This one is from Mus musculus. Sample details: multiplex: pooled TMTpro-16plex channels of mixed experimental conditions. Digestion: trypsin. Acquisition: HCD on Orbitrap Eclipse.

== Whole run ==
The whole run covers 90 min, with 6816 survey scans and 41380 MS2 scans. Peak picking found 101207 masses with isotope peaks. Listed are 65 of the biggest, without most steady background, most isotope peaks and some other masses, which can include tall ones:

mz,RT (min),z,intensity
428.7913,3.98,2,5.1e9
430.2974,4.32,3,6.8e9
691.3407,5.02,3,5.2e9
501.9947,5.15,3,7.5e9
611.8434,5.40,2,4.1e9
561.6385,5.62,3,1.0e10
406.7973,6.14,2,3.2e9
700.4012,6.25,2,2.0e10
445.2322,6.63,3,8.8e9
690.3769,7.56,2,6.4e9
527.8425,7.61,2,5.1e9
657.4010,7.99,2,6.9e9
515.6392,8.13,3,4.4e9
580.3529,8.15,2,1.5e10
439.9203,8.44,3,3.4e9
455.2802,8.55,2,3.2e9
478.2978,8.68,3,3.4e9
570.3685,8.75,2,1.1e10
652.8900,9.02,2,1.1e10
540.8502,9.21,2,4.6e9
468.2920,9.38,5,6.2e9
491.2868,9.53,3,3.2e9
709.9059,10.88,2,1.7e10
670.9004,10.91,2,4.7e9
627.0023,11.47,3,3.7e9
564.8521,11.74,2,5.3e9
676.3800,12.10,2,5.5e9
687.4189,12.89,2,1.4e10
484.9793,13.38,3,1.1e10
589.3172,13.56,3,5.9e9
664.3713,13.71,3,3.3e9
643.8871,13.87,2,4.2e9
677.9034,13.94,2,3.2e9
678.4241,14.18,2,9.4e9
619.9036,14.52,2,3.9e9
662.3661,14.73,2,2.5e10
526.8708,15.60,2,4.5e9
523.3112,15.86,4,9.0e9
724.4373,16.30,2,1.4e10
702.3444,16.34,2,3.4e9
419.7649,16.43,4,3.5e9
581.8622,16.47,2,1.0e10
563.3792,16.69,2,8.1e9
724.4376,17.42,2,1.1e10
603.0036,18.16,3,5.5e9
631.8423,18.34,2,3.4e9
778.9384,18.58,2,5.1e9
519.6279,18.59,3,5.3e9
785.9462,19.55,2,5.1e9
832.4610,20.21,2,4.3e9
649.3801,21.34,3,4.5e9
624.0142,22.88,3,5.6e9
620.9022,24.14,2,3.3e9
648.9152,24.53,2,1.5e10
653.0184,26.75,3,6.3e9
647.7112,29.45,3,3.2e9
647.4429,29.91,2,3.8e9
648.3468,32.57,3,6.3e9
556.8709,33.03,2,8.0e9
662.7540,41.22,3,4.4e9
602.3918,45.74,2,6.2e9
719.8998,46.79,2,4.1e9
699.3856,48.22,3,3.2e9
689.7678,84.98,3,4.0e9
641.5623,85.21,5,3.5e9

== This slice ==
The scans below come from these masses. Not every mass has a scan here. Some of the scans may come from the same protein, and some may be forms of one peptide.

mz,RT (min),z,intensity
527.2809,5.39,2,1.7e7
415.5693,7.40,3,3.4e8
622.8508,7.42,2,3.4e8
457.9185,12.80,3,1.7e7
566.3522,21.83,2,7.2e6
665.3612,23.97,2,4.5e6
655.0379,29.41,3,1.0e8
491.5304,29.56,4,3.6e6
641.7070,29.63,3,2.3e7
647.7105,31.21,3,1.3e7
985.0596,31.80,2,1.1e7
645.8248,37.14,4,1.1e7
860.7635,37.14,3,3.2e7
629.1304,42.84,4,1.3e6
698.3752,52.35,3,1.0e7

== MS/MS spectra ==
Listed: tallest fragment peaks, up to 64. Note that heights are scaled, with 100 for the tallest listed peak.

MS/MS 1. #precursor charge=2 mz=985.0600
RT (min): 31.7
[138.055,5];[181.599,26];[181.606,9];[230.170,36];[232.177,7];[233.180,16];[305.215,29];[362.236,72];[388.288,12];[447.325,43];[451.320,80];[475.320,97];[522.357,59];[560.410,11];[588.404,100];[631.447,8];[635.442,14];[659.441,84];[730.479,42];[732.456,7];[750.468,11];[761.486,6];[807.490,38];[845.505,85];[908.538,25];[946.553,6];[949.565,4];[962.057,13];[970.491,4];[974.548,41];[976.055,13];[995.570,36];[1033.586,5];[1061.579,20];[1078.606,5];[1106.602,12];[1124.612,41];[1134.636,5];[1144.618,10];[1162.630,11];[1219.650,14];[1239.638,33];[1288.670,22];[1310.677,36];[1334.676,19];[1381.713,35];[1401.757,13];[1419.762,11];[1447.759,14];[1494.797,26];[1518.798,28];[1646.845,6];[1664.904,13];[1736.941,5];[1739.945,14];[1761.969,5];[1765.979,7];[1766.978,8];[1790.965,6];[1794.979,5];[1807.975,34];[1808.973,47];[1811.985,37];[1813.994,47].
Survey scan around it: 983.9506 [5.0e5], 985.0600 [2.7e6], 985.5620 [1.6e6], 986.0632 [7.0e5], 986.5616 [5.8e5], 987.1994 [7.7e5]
Assigned peaks: y1 +K(tmtpro) = 451.320 | y2 +A = 522.357 | y3 +I = 635.442 | y4 +S(fo) = 750.468 | y5 +G = 807.490 | y6 +T = 908.538 | y7 +S = 995.570 | y8 +E = 1124.612 | y9 +D = 1239.638 | y10 +A = 1310.677 | y11 +A = 1381.713 | y12 +L = 1494.797 | b1 +(tmtpro)-G = 362.236 | b2 +I = 475.320 | b3 +L = 588.404 | b4 +A = 659.441 | b5 +A = 730.479 | b6 +D = 845.505 | b7 +E = 974.548 | b8 +S = 1061.579 | b9 +T = 1162.630 | b10 +G = 1219.650 | b11 +S(fo) = 1334.676 | b12 +I = 1447.759 | b13 +A = 1518.798 | y4-H2O = 732.456 | y8-H2O = 1106.602 | b9-H2O = 1144.618 | a2 = 447.325 | a3 = 560.410 | a4 = 631.447 | a7 = 946.553 | a8 = 1033.586 | a9 = 1134.636 | a12 = 1419.762 | parent-H2O 2+ = 976.055 | intact tag = 305.215
Suggested sequence: (tmtpro)-GILAADESTGS(fo)IAK(tmtpro), 90%
Protein: Fructose-bisphosphate aldolase A (Aldoa, P05064)

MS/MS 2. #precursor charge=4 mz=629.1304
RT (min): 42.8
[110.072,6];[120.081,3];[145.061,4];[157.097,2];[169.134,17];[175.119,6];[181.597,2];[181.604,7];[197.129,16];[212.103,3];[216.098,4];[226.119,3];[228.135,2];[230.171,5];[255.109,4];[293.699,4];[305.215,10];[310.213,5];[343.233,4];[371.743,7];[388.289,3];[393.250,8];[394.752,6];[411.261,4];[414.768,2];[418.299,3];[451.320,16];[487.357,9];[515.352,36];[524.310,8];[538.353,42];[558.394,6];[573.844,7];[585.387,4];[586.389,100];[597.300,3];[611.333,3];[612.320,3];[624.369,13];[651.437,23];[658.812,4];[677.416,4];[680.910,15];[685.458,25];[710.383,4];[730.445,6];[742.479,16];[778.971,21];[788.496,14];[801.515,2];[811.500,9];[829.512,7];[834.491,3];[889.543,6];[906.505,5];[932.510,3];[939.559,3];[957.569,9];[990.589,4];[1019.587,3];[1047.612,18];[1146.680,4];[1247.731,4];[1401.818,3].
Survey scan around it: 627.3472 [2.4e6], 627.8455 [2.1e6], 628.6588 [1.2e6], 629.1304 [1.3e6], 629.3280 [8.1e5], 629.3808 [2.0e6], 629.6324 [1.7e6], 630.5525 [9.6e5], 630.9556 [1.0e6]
Assigned peaks: y1 +K(tmtpro) = 451.320 | y2 +S = 538.353 | y3 +I = 651.437 | y4 +H = 788.496 | y4 2+ = 394.752 | y5 +T = 889.543 | y6 +T = 990.589 | y7 +G = 1047.612 | y7 2+ = 524.310 | y8 +V = 1146.680 | y8 2+ = 573.844 | y9 +T = 1247.731 | y9 2+ = 624.369 | y10 2+ +L = 680.910 | y11 2+ +V = 730.445 | y12 2+ +P = 778.971 | b2 +(tmtpro)-PI = 515.352 | b3 +A = 586.389 | b4 +V = 685.458 | b5 +G = 742.479 | b6 +S = 829.512 | b7 +Q = 957.569 | y13-NH3 2+ = 834.491 | b6-H2O = 811.500 | b7-H2O = 939.559 | a2 = 487.357 | a3 = 558.394 | a6 = 801.515 | int(GS) = 145.061 | int(VG) = 157.097 | int(PV-CO) = 169.134 | int(PV) = 197.129 | int(SQ) = 216.098 | int(QP) = 226.119 | int(AVG) = 228.135 | int(PVL) = 310.213 | int(PVLT) = 411.261 | H immonium = 110.072 | intact tag = 305.215
Suggested sequence: (tmtpro)-PIAVGSQPVLTVGTTHISK(tmtpro), 99%
Protein: Endoplasmic reticulum lectin 1 (Erlec1, Q8VEH8)

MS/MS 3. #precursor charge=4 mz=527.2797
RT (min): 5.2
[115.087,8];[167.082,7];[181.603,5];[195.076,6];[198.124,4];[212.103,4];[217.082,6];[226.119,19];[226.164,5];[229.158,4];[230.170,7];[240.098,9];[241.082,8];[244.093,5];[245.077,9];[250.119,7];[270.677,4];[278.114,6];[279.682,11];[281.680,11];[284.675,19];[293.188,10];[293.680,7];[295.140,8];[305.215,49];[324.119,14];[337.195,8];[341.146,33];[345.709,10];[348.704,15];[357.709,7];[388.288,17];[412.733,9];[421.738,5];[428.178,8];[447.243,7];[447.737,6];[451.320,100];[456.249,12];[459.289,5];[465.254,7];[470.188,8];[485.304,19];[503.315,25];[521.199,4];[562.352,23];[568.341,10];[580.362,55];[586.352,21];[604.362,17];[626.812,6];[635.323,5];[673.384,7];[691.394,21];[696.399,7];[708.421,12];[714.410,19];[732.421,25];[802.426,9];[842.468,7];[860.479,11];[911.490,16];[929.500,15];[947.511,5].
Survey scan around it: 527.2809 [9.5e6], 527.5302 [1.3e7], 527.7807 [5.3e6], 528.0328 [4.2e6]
Assigned peaks: none
Suggested sequence: unknown

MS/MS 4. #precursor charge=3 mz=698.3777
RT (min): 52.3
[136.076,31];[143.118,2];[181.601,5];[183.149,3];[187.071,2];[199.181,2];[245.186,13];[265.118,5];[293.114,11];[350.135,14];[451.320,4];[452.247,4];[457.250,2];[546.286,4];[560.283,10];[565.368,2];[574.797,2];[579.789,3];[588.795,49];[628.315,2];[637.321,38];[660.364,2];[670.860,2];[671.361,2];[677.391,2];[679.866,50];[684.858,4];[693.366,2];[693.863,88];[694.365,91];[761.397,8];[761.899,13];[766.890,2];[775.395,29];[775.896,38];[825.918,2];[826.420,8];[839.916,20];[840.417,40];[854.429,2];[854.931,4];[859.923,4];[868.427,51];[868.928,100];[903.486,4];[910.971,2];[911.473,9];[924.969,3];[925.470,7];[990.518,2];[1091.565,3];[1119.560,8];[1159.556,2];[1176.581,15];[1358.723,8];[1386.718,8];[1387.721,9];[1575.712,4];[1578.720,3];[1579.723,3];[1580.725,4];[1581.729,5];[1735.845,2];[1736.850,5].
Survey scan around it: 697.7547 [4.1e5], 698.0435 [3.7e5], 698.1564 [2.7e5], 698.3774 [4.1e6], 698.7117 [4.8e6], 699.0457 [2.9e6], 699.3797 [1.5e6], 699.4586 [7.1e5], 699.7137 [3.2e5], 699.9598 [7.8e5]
Assigned peaks: y2 +IL = 245.186 | b3 +(tmtpro)-RES = 677.391 | b5 +PE = 903.486 | b5 2+ = 452.247 | b6 +S = 990.518 | b7 +E = 1119.560 | b7 2+ = 560.283 | b8 +G = 1176.581 | b8 2+ = 588.795 | b9 2+ +P = 637.321 | b10 +I = 1386.718 | b10 2+ = 693.863 | b11 2+ +Y = 775.395 | b12 2+ +E = 839.916 | b13 +G = 1735.845 | b13 2+ = 868.427 | b14 2+ +L = 924.969 | b3-NH3 = 660.364 | b8-NH3 = 1159.556 | b8-H2O 2+ = 579.789 | b9-H2O 2+ = 628.315 | b10-H2O 2+ = 684.858 | a7 = 1091.565 | a10 = 1358.723 | int(EG) = 187.071 | int(YE-CO) = 265.118 | int(YE) = 293.114 | int(YEG) = 350.135 | Y immonium = 136.076 | b10 2+ iso1 = 694.365 | b11 2+ iso1 = 775.896 | b13 2+ iso1 = 868.928 | b10 iso1 = 1387.721
Suggested sequence: (tmtpro)-RESPESEGPIYEGLIL, 99%
Protein: Vacuolar protein sorting-associated protein 35 (Vps35, Q9EQH3)

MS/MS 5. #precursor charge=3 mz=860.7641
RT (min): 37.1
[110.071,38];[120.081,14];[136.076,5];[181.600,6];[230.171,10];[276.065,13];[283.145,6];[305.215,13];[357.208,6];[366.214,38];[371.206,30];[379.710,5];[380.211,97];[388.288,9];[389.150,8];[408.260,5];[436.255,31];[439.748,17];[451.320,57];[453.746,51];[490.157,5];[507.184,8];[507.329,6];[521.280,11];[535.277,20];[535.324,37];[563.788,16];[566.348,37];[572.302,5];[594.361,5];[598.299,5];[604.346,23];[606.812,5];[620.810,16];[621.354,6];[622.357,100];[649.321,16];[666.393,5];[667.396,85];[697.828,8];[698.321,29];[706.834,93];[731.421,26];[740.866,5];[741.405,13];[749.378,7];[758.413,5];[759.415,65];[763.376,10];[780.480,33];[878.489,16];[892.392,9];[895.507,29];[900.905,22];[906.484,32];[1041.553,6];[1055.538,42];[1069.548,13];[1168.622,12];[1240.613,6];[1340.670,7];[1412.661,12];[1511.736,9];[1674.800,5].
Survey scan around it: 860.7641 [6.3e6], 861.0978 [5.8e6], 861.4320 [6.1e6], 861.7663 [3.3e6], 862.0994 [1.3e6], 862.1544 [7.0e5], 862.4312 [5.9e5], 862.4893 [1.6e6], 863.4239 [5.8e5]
Assigned peaks: y1 +K(tmtpro) = 451.320 | y2 +D = 566.348 | y3 +T = 667.396 | y4 +I = 780.480 | y5 +D = 895.507 | y6 +C(cam) = 1055.538 | y7 +I = 1168.622 | y9 +GD = 1340.670 | y11 +GN = 1511.736 | y12 +Y = 1674.800 | b1 +(tmtpro)-M = 436.255 | b2 +V = 535.324 | b3 +S = 622.357 | b4 +H = 759.415 | b4 2+ = 380.211 | b5 +F = 906.484 | b5 2+ = 453.746 | b6 +Y = 1069.548 | b6 2+ = 535.277 | b7 2+ +G = 563.788 | b8 +N = 1240.613 | b8 2+ = 620.810 | b9 2+ +G = 649.321 | b10 +D = 1412.661 | b10 2+ = 706.834 | b11 2+ +I = 763.376 | b13 2+ +C(cam)D = 900.905 | y5-NH3 = 878.489 | y5-NH3 2+ = 439.748 | b3-H2O = 604.346 | b4-H2O = 741.405 | b4-H2O 2+ = 371.206 | b10-H2O 2+ = 697.828 | b10-NH3 2+ = 698.321 | b13-NH3 2+ = 892.392 | a1 = 408.260 | a2 = 507.329 | a3 = 594.361 | a4 = 731.421 | a6 = 1041.553 | int(C(cam)D) = 276.065 | int(DIC(cam)) = 389.150 | H immonium = 110.071 | F immonium = 120.081 | Y immonium = 136.076 | intact tag = 305.215
Suggested sequence: (tmtpro)-MVSHFYGNGDIC(cam)DITDK(tmtpro), 99%
Protein: Endoplasmic reticulum lectin 1 (Erlec1, Q8VEH8)

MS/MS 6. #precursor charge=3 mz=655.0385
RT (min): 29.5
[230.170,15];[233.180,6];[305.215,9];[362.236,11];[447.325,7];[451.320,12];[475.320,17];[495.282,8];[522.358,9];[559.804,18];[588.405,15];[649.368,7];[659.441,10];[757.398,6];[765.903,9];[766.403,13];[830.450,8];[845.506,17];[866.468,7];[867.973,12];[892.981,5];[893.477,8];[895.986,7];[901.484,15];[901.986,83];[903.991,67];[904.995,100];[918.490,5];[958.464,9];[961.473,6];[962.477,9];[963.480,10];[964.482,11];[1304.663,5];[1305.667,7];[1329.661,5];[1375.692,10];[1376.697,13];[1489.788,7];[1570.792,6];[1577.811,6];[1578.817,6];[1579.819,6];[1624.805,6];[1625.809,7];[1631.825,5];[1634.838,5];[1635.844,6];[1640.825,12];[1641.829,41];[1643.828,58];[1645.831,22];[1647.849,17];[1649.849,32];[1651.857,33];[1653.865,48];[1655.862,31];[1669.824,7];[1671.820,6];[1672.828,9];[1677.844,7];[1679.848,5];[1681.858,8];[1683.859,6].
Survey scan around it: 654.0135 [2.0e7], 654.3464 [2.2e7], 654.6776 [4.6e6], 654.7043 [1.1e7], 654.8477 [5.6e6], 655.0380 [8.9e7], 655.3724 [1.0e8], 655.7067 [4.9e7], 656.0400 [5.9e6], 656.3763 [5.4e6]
Assigned peaks: y1 +K(tmtpro) = 451.320 | y2 +A = 522.358 | y8 2+ = 559.804 | y10 +AD = 1304.663 | y11 +A = 1375.692 | b1 +(tmtpro)-G = 362.236 | b2 +I = 475.320 | b3 +L = 588.405 | b4 +A = 659.441 | b6 +AD = 845.506 | a2 = 447.325 | parent-NH3 3+ = 649.368 | intact tag = 305.215 | y10 iso1 = 1305.667 | y11 iso1 = 1376.697
Suggested sequence: (tmtpro)-GILAADESTGSIAK(tmtpro) and a sodium ion in place of a proton (+21.982 Da), position not fixed by the fragments, 40%
Protein: Fructose-bisphosphate aldolase A (Aldoa, P05064), if the peptide is right

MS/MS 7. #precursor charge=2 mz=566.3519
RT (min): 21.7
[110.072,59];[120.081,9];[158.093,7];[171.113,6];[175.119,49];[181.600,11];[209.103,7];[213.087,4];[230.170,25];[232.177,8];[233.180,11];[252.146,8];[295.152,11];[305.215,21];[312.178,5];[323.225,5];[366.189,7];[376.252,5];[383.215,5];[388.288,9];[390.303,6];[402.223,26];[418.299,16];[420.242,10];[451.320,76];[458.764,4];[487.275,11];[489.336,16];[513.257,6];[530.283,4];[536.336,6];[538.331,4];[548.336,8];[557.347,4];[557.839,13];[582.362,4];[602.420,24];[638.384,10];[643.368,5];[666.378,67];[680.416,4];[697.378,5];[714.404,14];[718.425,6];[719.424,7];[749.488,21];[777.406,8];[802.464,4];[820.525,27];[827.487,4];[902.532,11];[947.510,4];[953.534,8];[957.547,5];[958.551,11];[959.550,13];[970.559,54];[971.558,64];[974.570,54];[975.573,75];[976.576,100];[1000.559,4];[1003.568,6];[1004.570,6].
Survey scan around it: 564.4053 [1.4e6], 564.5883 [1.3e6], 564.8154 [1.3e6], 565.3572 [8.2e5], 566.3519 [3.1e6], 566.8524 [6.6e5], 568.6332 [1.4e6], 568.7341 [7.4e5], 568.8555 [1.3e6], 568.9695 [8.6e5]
Assigned peaks: y1 +R = 175.119 | y2 +H = 312.178 | y3 +A = 383.215 | y4 +F = 530.283 | y5 +L = 643.368 | y6 +A = 714.404 | b1 +(tmtpro)-L = 418.299 | b2 +A = 489.336 | b3 +L = 602.420 | b4 +F = 749.488 | b5 +A = 820.525 | y1-NH3 = 158.093 | y2-NH3 = 295.152 | y3-NH3 = 366.189 | y4-NH3 = 513.257 | y6-NH3 = 697.378 | a1 = 390.303 | parent-H2O 2+ = 557.347 | parent-NH3 2+ = 557.839 | H immonium = 110.072 | F immonium = 120.081 | intact tag = 305.215
Suggested sequence: (tmtpro)-LALFAHR, 99%
Protein: Vacuolar protein sorting-associated protein 35 (Vps35, Q9EQH3)

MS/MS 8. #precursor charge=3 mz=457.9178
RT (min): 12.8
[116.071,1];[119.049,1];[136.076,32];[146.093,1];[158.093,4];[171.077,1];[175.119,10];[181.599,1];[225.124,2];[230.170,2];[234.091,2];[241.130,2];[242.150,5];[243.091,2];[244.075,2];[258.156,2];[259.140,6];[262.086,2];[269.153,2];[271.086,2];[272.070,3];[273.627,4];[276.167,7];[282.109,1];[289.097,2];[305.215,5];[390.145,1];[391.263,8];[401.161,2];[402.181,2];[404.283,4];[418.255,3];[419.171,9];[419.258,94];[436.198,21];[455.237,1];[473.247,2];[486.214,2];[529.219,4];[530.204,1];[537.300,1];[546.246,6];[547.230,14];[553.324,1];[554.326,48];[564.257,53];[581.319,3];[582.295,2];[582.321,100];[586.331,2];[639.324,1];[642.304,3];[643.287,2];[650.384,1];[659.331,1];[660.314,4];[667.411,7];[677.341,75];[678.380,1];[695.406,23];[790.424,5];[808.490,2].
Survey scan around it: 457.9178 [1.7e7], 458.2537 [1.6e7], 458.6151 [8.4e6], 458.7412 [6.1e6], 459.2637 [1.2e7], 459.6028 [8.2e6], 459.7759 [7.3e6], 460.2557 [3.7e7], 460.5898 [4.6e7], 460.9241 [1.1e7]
Assigned peaks: y1 +R = 175.119 | y2 +T = 276.167 | y3 +C(cam) = 436.198 | y4 +Q = 564.257 | y5 +L = 677.341 | y6 +L = 790.424 | b1 +(tmtpro)-N = 419.258 | b2 +Y = 582.321 | b3 +L = 695.406 | b4 +L = 808.490 | y1-NH3 = 158.093 | y2-H2O = 258.156 | y2-NH3 = 259.140 | y3-NH3 = 419.171 | y4-H2O = 546.246 | y4-NH3 = 547.230 | y4-H2O 2+ = 273.627 | y5-H2O = 659.331 | y5-NH3 = 660.314 | b3-NH3 = 678.380 | a1 = 391.263 | a2 = 554.326 | a3 = 667.411 | int(C(cam)T-CO) = 234.091 | int(LQ) = 242.150 | int(C(cam)T-H2O) = 244.075 | int(C(cam)T) = 262.086 | int(QC(cam)) = 289.097 | int(QC(cam)T) = 390.145 | int(LQC(cam)) = 402.181 | Y immonium = 136.076 | intact tag = 305.215
Suggested sequence: (tmtpro)-NYLLQC(cam)TR, 99%
Protein: Vacuolar protein sorting-associated protein 35 (Vps35, Q9EQH3)

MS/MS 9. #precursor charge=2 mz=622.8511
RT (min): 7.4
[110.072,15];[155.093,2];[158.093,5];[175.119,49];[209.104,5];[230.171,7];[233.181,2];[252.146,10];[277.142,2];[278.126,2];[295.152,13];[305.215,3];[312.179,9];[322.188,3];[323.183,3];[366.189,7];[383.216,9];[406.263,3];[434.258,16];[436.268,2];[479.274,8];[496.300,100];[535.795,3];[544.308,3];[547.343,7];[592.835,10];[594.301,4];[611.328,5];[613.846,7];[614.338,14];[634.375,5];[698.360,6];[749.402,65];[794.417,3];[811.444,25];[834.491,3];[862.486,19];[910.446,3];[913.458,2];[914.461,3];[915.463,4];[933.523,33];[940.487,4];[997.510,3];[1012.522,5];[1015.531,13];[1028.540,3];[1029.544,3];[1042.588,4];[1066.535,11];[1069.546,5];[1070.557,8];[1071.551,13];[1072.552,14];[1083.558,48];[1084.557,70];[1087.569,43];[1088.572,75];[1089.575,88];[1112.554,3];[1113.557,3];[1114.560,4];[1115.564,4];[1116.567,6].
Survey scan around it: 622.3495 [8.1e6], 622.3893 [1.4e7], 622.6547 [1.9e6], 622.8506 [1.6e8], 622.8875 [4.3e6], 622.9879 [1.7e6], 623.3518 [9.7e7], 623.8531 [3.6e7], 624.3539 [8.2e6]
Assigned peaks: y1 +R = 175.119 | y2 +H = 312.179 | y3 +A = 383.216 | y4 +I = 496.300 | y5 +D = 611.328 | y6 +S = 698.360 | y7 +L = 811.444 | b1 +(tmtpro)-E = 434.258 | b2 +L = 547.343 | b3 +S = 634.375 | b4 +D = 749.402 | b5 +I = 862.486 | b6 +A = 933.523 | b7 2+ +H = 535.795 | y1-NH3 = 158.093 | y2-NH3 = 295.152 | y3-NH3 = 366.189 | y4-NH3 = 479.274 | y5-NH3 = 594.301 | y7-NH3 = 794.417 | a1 = 406.263 | a5 = 834.491 | parent-H2O 2+ = 613.846 | parent-NH3 2+ = 614.338 | int(AH) = 209.104 | int(IAH) = 322.188 | H immonium = 110.072 | intact tag = 305.215
Suggested sequence: (tmtpro)-ELSDIAHR, 99%
Protein: Fructose-bisphosphate aldolase A (Aldoa, P05064)

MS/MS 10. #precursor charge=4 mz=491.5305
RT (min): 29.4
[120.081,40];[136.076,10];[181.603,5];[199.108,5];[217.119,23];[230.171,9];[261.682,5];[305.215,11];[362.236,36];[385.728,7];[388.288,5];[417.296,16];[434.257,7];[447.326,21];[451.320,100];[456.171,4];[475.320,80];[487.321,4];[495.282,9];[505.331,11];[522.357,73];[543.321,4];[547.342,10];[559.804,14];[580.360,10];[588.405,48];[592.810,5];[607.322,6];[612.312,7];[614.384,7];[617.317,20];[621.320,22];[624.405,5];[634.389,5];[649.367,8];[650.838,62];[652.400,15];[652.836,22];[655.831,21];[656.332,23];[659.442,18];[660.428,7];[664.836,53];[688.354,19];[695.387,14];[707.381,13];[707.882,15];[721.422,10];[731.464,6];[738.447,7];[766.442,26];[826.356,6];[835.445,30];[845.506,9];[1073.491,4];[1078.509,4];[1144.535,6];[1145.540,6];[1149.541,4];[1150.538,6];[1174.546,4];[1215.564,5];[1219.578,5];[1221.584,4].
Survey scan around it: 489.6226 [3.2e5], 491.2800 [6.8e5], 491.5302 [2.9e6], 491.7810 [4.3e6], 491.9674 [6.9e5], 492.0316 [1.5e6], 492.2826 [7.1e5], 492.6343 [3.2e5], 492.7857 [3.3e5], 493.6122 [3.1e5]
Against scan 1, this peptide measures about 6.01 Da lighter. Shared peaks include that scan's b1, b2, b3, b4, b6, y1 and y2.
Assigned peaks: y1 +K(tmtpro) = 451.320 | y2 +A = 522.357 | y2 2+ = 261.682 | y8 2+ = 559.804 | y9 2+ +D = 617.317 | y10 2+ +A = 652.836 | y11 2+ +A = 688.354 | b1 +(tmtpro)-G = 362.236 | b2 +I = 475.320 | b3 +L = 588.405 | b4 +A = 659.442 | b6 +AD = 845.506 | y2-NH3 = 505.331 | a2 = 447.326 | intact tag = 305.215
Suggested sequence: (tmtpro)-GILAADESTGSIAK(tmtpro) plus a sodium ion in place of a proton (+21.982 Da), site not determined, 90%
Protein: Fructose-bisphosphate aldolase A (Aldoa, P05064)

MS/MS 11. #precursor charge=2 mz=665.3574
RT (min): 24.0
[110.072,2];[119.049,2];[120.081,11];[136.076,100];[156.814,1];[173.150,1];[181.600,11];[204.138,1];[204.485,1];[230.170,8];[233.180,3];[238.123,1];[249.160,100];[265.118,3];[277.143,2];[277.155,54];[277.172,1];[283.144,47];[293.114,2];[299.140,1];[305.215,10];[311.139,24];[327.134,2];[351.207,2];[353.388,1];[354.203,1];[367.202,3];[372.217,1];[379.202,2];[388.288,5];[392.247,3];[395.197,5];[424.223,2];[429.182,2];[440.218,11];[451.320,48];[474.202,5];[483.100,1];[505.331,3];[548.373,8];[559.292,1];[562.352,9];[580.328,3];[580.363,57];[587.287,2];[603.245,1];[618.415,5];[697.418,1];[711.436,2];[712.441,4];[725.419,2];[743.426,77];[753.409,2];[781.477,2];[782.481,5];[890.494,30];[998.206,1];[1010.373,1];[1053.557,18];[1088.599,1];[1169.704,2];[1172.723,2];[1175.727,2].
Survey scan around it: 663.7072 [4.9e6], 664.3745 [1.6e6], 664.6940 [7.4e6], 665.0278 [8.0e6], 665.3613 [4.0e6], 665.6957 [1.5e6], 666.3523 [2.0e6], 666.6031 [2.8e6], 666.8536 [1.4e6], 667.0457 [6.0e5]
Assigned peaks: y1 +K(tmtpro) = 451.320 | y2 +E = 580.363 | y3 +Y = 743.426 | y4 +F = 890.494 | y5 +Y = 1053.557 | b2 +YI = 277.155 | b3 +Y = 440.218 | b4 +F = 587.287 | y2-H2O = 562.352 | y3-H2O = 725.419 | a2 = 249.160 | a4 = 559.292 | int(YE-CO) = 265.118 | int(YF-CO) = 283.144 | int(YE) = 293.114 | int(YF) = 311.139 | int(IYF) = 424.223 | int(YFY) = 474.202 | int(YFYE) = 603.245 | F immonium = 120.081 | Y immonium = 136.076 | intact tag = 305.215
Suggested sequence: YIYFYEK(tmtpro), 98%
Protein: Vacuolar protein sorting-associated protein 35 (Vps35, Q9EQH3)

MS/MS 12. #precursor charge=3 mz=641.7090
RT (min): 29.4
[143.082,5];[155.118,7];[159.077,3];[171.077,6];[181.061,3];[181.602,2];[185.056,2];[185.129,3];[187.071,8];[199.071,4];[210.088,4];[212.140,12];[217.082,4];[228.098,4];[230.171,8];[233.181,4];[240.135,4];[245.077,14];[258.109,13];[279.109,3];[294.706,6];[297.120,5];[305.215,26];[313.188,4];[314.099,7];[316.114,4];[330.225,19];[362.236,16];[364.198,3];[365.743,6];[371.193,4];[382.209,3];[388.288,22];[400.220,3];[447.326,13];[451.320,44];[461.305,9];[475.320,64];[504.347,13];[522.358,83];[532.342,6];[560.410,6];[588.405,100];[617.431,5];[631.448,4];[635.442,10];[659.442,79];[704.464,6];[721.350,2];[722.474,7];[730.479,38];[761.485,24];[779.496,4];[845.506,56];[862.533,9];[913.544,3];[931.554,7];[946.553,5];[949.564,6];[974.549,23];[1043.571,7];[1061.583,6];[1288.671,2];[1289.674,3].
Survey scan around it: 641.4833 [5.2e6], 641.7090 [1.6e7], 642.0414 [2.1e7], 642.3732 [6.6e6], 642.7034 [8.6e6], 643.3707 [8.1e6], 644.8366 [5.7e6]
Against scan 10, the neutral mass is about 39.99 Da lighter. The peaks in common include scan 10's b1, b2, b3, b4, b6, y1 and y2.
Assigned peaks: y1 +K(tmtpro) = 451.320 | y2 +A = 522.358 | y3 +I = 635.442 | y4 +S = 722.474 | y5 +G = 779.496 | y6 +T(-h2o) = 862.533 | y7 +S = 949.564 | b1 +(tmtpro)-G = 362.236 | b2 +I = 475.320 | b3 +L = 588.405 | b4 +A = 659.442 | b5 +A = 730.479 | b6 +D = 845.506 | b7 +E = 974.549 | b8 +S = 1061.583 | b11 +T(-h2o)GS = 1288.671 | y2-H2O = 504.347 | y3-H2O = 617.431 | y4-H2O = 704.464 | y5-H2O = 761.485 | y7-H2O = 931.554 | b8-H2O = 1043.571 | a2 = 447.326 | a3 = 560.410 | a4 = 631.448 | a7 = 946.553 | int(AA) = 143.082 | int(AD-CO) = 159.077 | int(ST(-h2o)) = 171.077 | int(LA) = 185.129 | int(AD) = 187.071 | int(ES-H2O) = 199.071 | int(ST(-h2o)G-H2O) = 210.088 | int(ES) = 217.082 | int(ST(-h2o)G) = 228.098 | int(DE) = 245.077 | int(AAD) = 258.109 | int(ADE) = 316.114 | int(LAAD) = 371.193 | intact tag = 305.215 | b11 iso1 = 1289.674
Suggested sequence: (tmtpro)-GILAADEST(-h2o)GSIAK(tmtpro), 70%; (tmtpro)-GILAADESTGS(-h2o)IAK(tmtpro), 15%
Positional isomers that this scan does not fully resolve.
Protein: Fructose-bisphosphate aldolase A (Aldoa, P05064)

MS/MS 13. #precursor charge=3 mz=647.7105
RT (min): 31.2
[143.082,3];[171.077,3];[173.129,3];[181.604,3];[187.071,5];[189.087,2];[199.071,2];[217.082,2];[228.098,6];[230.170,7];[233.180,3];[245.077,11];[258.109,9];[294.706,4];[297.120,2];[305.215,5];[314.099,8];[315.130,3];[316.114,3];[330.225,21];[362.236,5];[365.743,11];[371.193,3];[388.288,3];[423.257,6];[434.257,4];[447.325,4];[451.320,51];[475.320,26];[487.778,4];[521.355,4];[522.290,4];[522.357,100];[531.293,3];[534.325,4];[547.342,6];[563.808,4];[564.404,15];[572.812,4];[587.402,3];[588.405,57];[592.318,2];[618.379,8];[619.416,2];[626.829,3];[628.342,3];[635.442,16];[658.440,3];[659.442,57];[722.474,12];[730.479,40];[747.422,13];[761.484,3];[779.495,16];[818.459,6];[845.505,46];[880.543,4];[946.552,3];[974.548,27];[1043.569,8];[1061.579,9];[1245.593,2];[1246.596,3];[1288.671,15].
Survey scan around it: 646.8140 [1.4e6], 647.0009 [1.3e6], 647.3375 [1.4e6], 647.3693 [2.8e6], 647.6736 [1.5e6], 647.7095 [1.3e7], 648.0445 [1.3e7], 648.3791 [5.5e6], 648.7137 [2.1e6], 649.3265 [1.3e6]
Compared with scan 10, the neutral mass is about 21.98 Da lighter. Shared peaks include scan 10's b1, b2, b3, b4, b6, y1 and y2.
Assigned peaks: y1 +K(tmtpro) = 451.320 | y2 +A = 522.357 | y3 +I = 635.442 | y4 +S = 722.474 | y5 +G = 779.495 | y6 +T = 880.543 | b1 +(tmtpro)-G = 362.236 | b2 +I = 475.320 | b3 +L = 588.405 | b4 +A = 659.442 | b5 +A = 730.479 | b6 +D = 845.505 | b7 +E = 974.548 | b8 +S = 1061.579 | y5-H2O = 761.484 | b8-H2O = 1043.569 | b11-H2O = 1288.671 | a2 = 447.325 | a7 = 946.552 | int(AA) = 143.082 | int(ST-H2O) = 171.077 | int(AD) = 187.071 | int(ST) = 189.087 | int(ES-H2O) = 199.071 | int(ES) = 217.082 | int(DE) = 245.077 | int(AAD) = 258.109 | int(ADE) = 316.114 | int(LAAD) = 371.193 | intact tag = 305.215
Suggested sequence: (tmtpro)-GILAADESTGSIAK(tmtpro), 99%
Protein: Fructose-bisphosphate aldolase A (Aldoa, P05064)

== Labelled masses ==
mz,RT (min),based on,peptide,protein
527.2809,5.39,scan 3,unassigned,-
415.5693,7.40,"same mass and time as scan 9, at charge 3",(tmtpro)-ELSDIAHR,Aldoa
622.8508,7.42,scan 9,(tmtpro)-ELSDIAHR,Aldoa
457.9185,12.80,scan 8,(tmtpro)-NYLLQC(cam)TR,Vps35
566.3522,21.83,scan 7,(tmtpro)-LALFAHR,Vps35
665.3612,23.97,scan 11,YIYFYEK(tmtpro),Vps35
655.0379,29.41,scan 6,"(tmtpro)-GILAADESTGSIAK(tmtpro), carrying a sodium ion in place of a proton (+21.982 Da) at an undetermined site (only a guess)","Aldoa, if the peptide is right"
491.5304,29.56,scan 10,(tmtpro)-GILAADESTGSIAK(tmtpro) + a sodium ion in place of a proton (+21.982 Da) (site open),Aldoa
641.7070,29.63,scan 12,(tmtpro)-GILAADEST(-h2o)GSIAK(tmtpro) (site uncertain),Aldoa
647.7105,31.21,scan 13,(tmtpro)-GILAADESTGSIAK(tmtpro),Aldoa
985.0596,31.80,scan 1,(tmtpro)-GILAADESTGS(fo)IAK(tmtpro),Aldoa
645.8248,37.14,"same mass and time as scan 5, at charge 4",(tmtpro)-MVSHFYGNGDIC(cam)DITDK(tmtpro),Erlec1
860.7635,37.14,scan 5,(tmtpro)-MVSHFYGNGDIC(cam)DITDK(tmtpro),Erlec1
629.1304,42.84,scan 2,(tmtpro)-PIAVGSQPVLTVGTTHISK(tmtpro),Erlec1
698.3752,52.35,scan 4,(tmtpro)-RESPESEGPIYEGLIL,Vps35

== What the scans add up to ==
- Scans 1, 9, 10, 12 and 13: 2 peptides of Fructose-bisphosphate aldolase A (Aldoa, P05064). These scans cover residues 15-22 and 29-42 of its 364 residues. Scan 6 may belong here too.
- Scans 2 and 5: 2 peptides of Endoplasmic reticulum lectin 1 (Erlec1, Q8VEH8). These scans cover residues 310-328 and 410-426 of its 483 residues.
- Scans 4, 7, 8 and 11: 4 peptides of Vacuolar protein sorting-associated protein 35 (Vps35, Q9EQH3). These scans cover residues 151-158, 306-312, 727-733 and 781-796 of its 796 residues.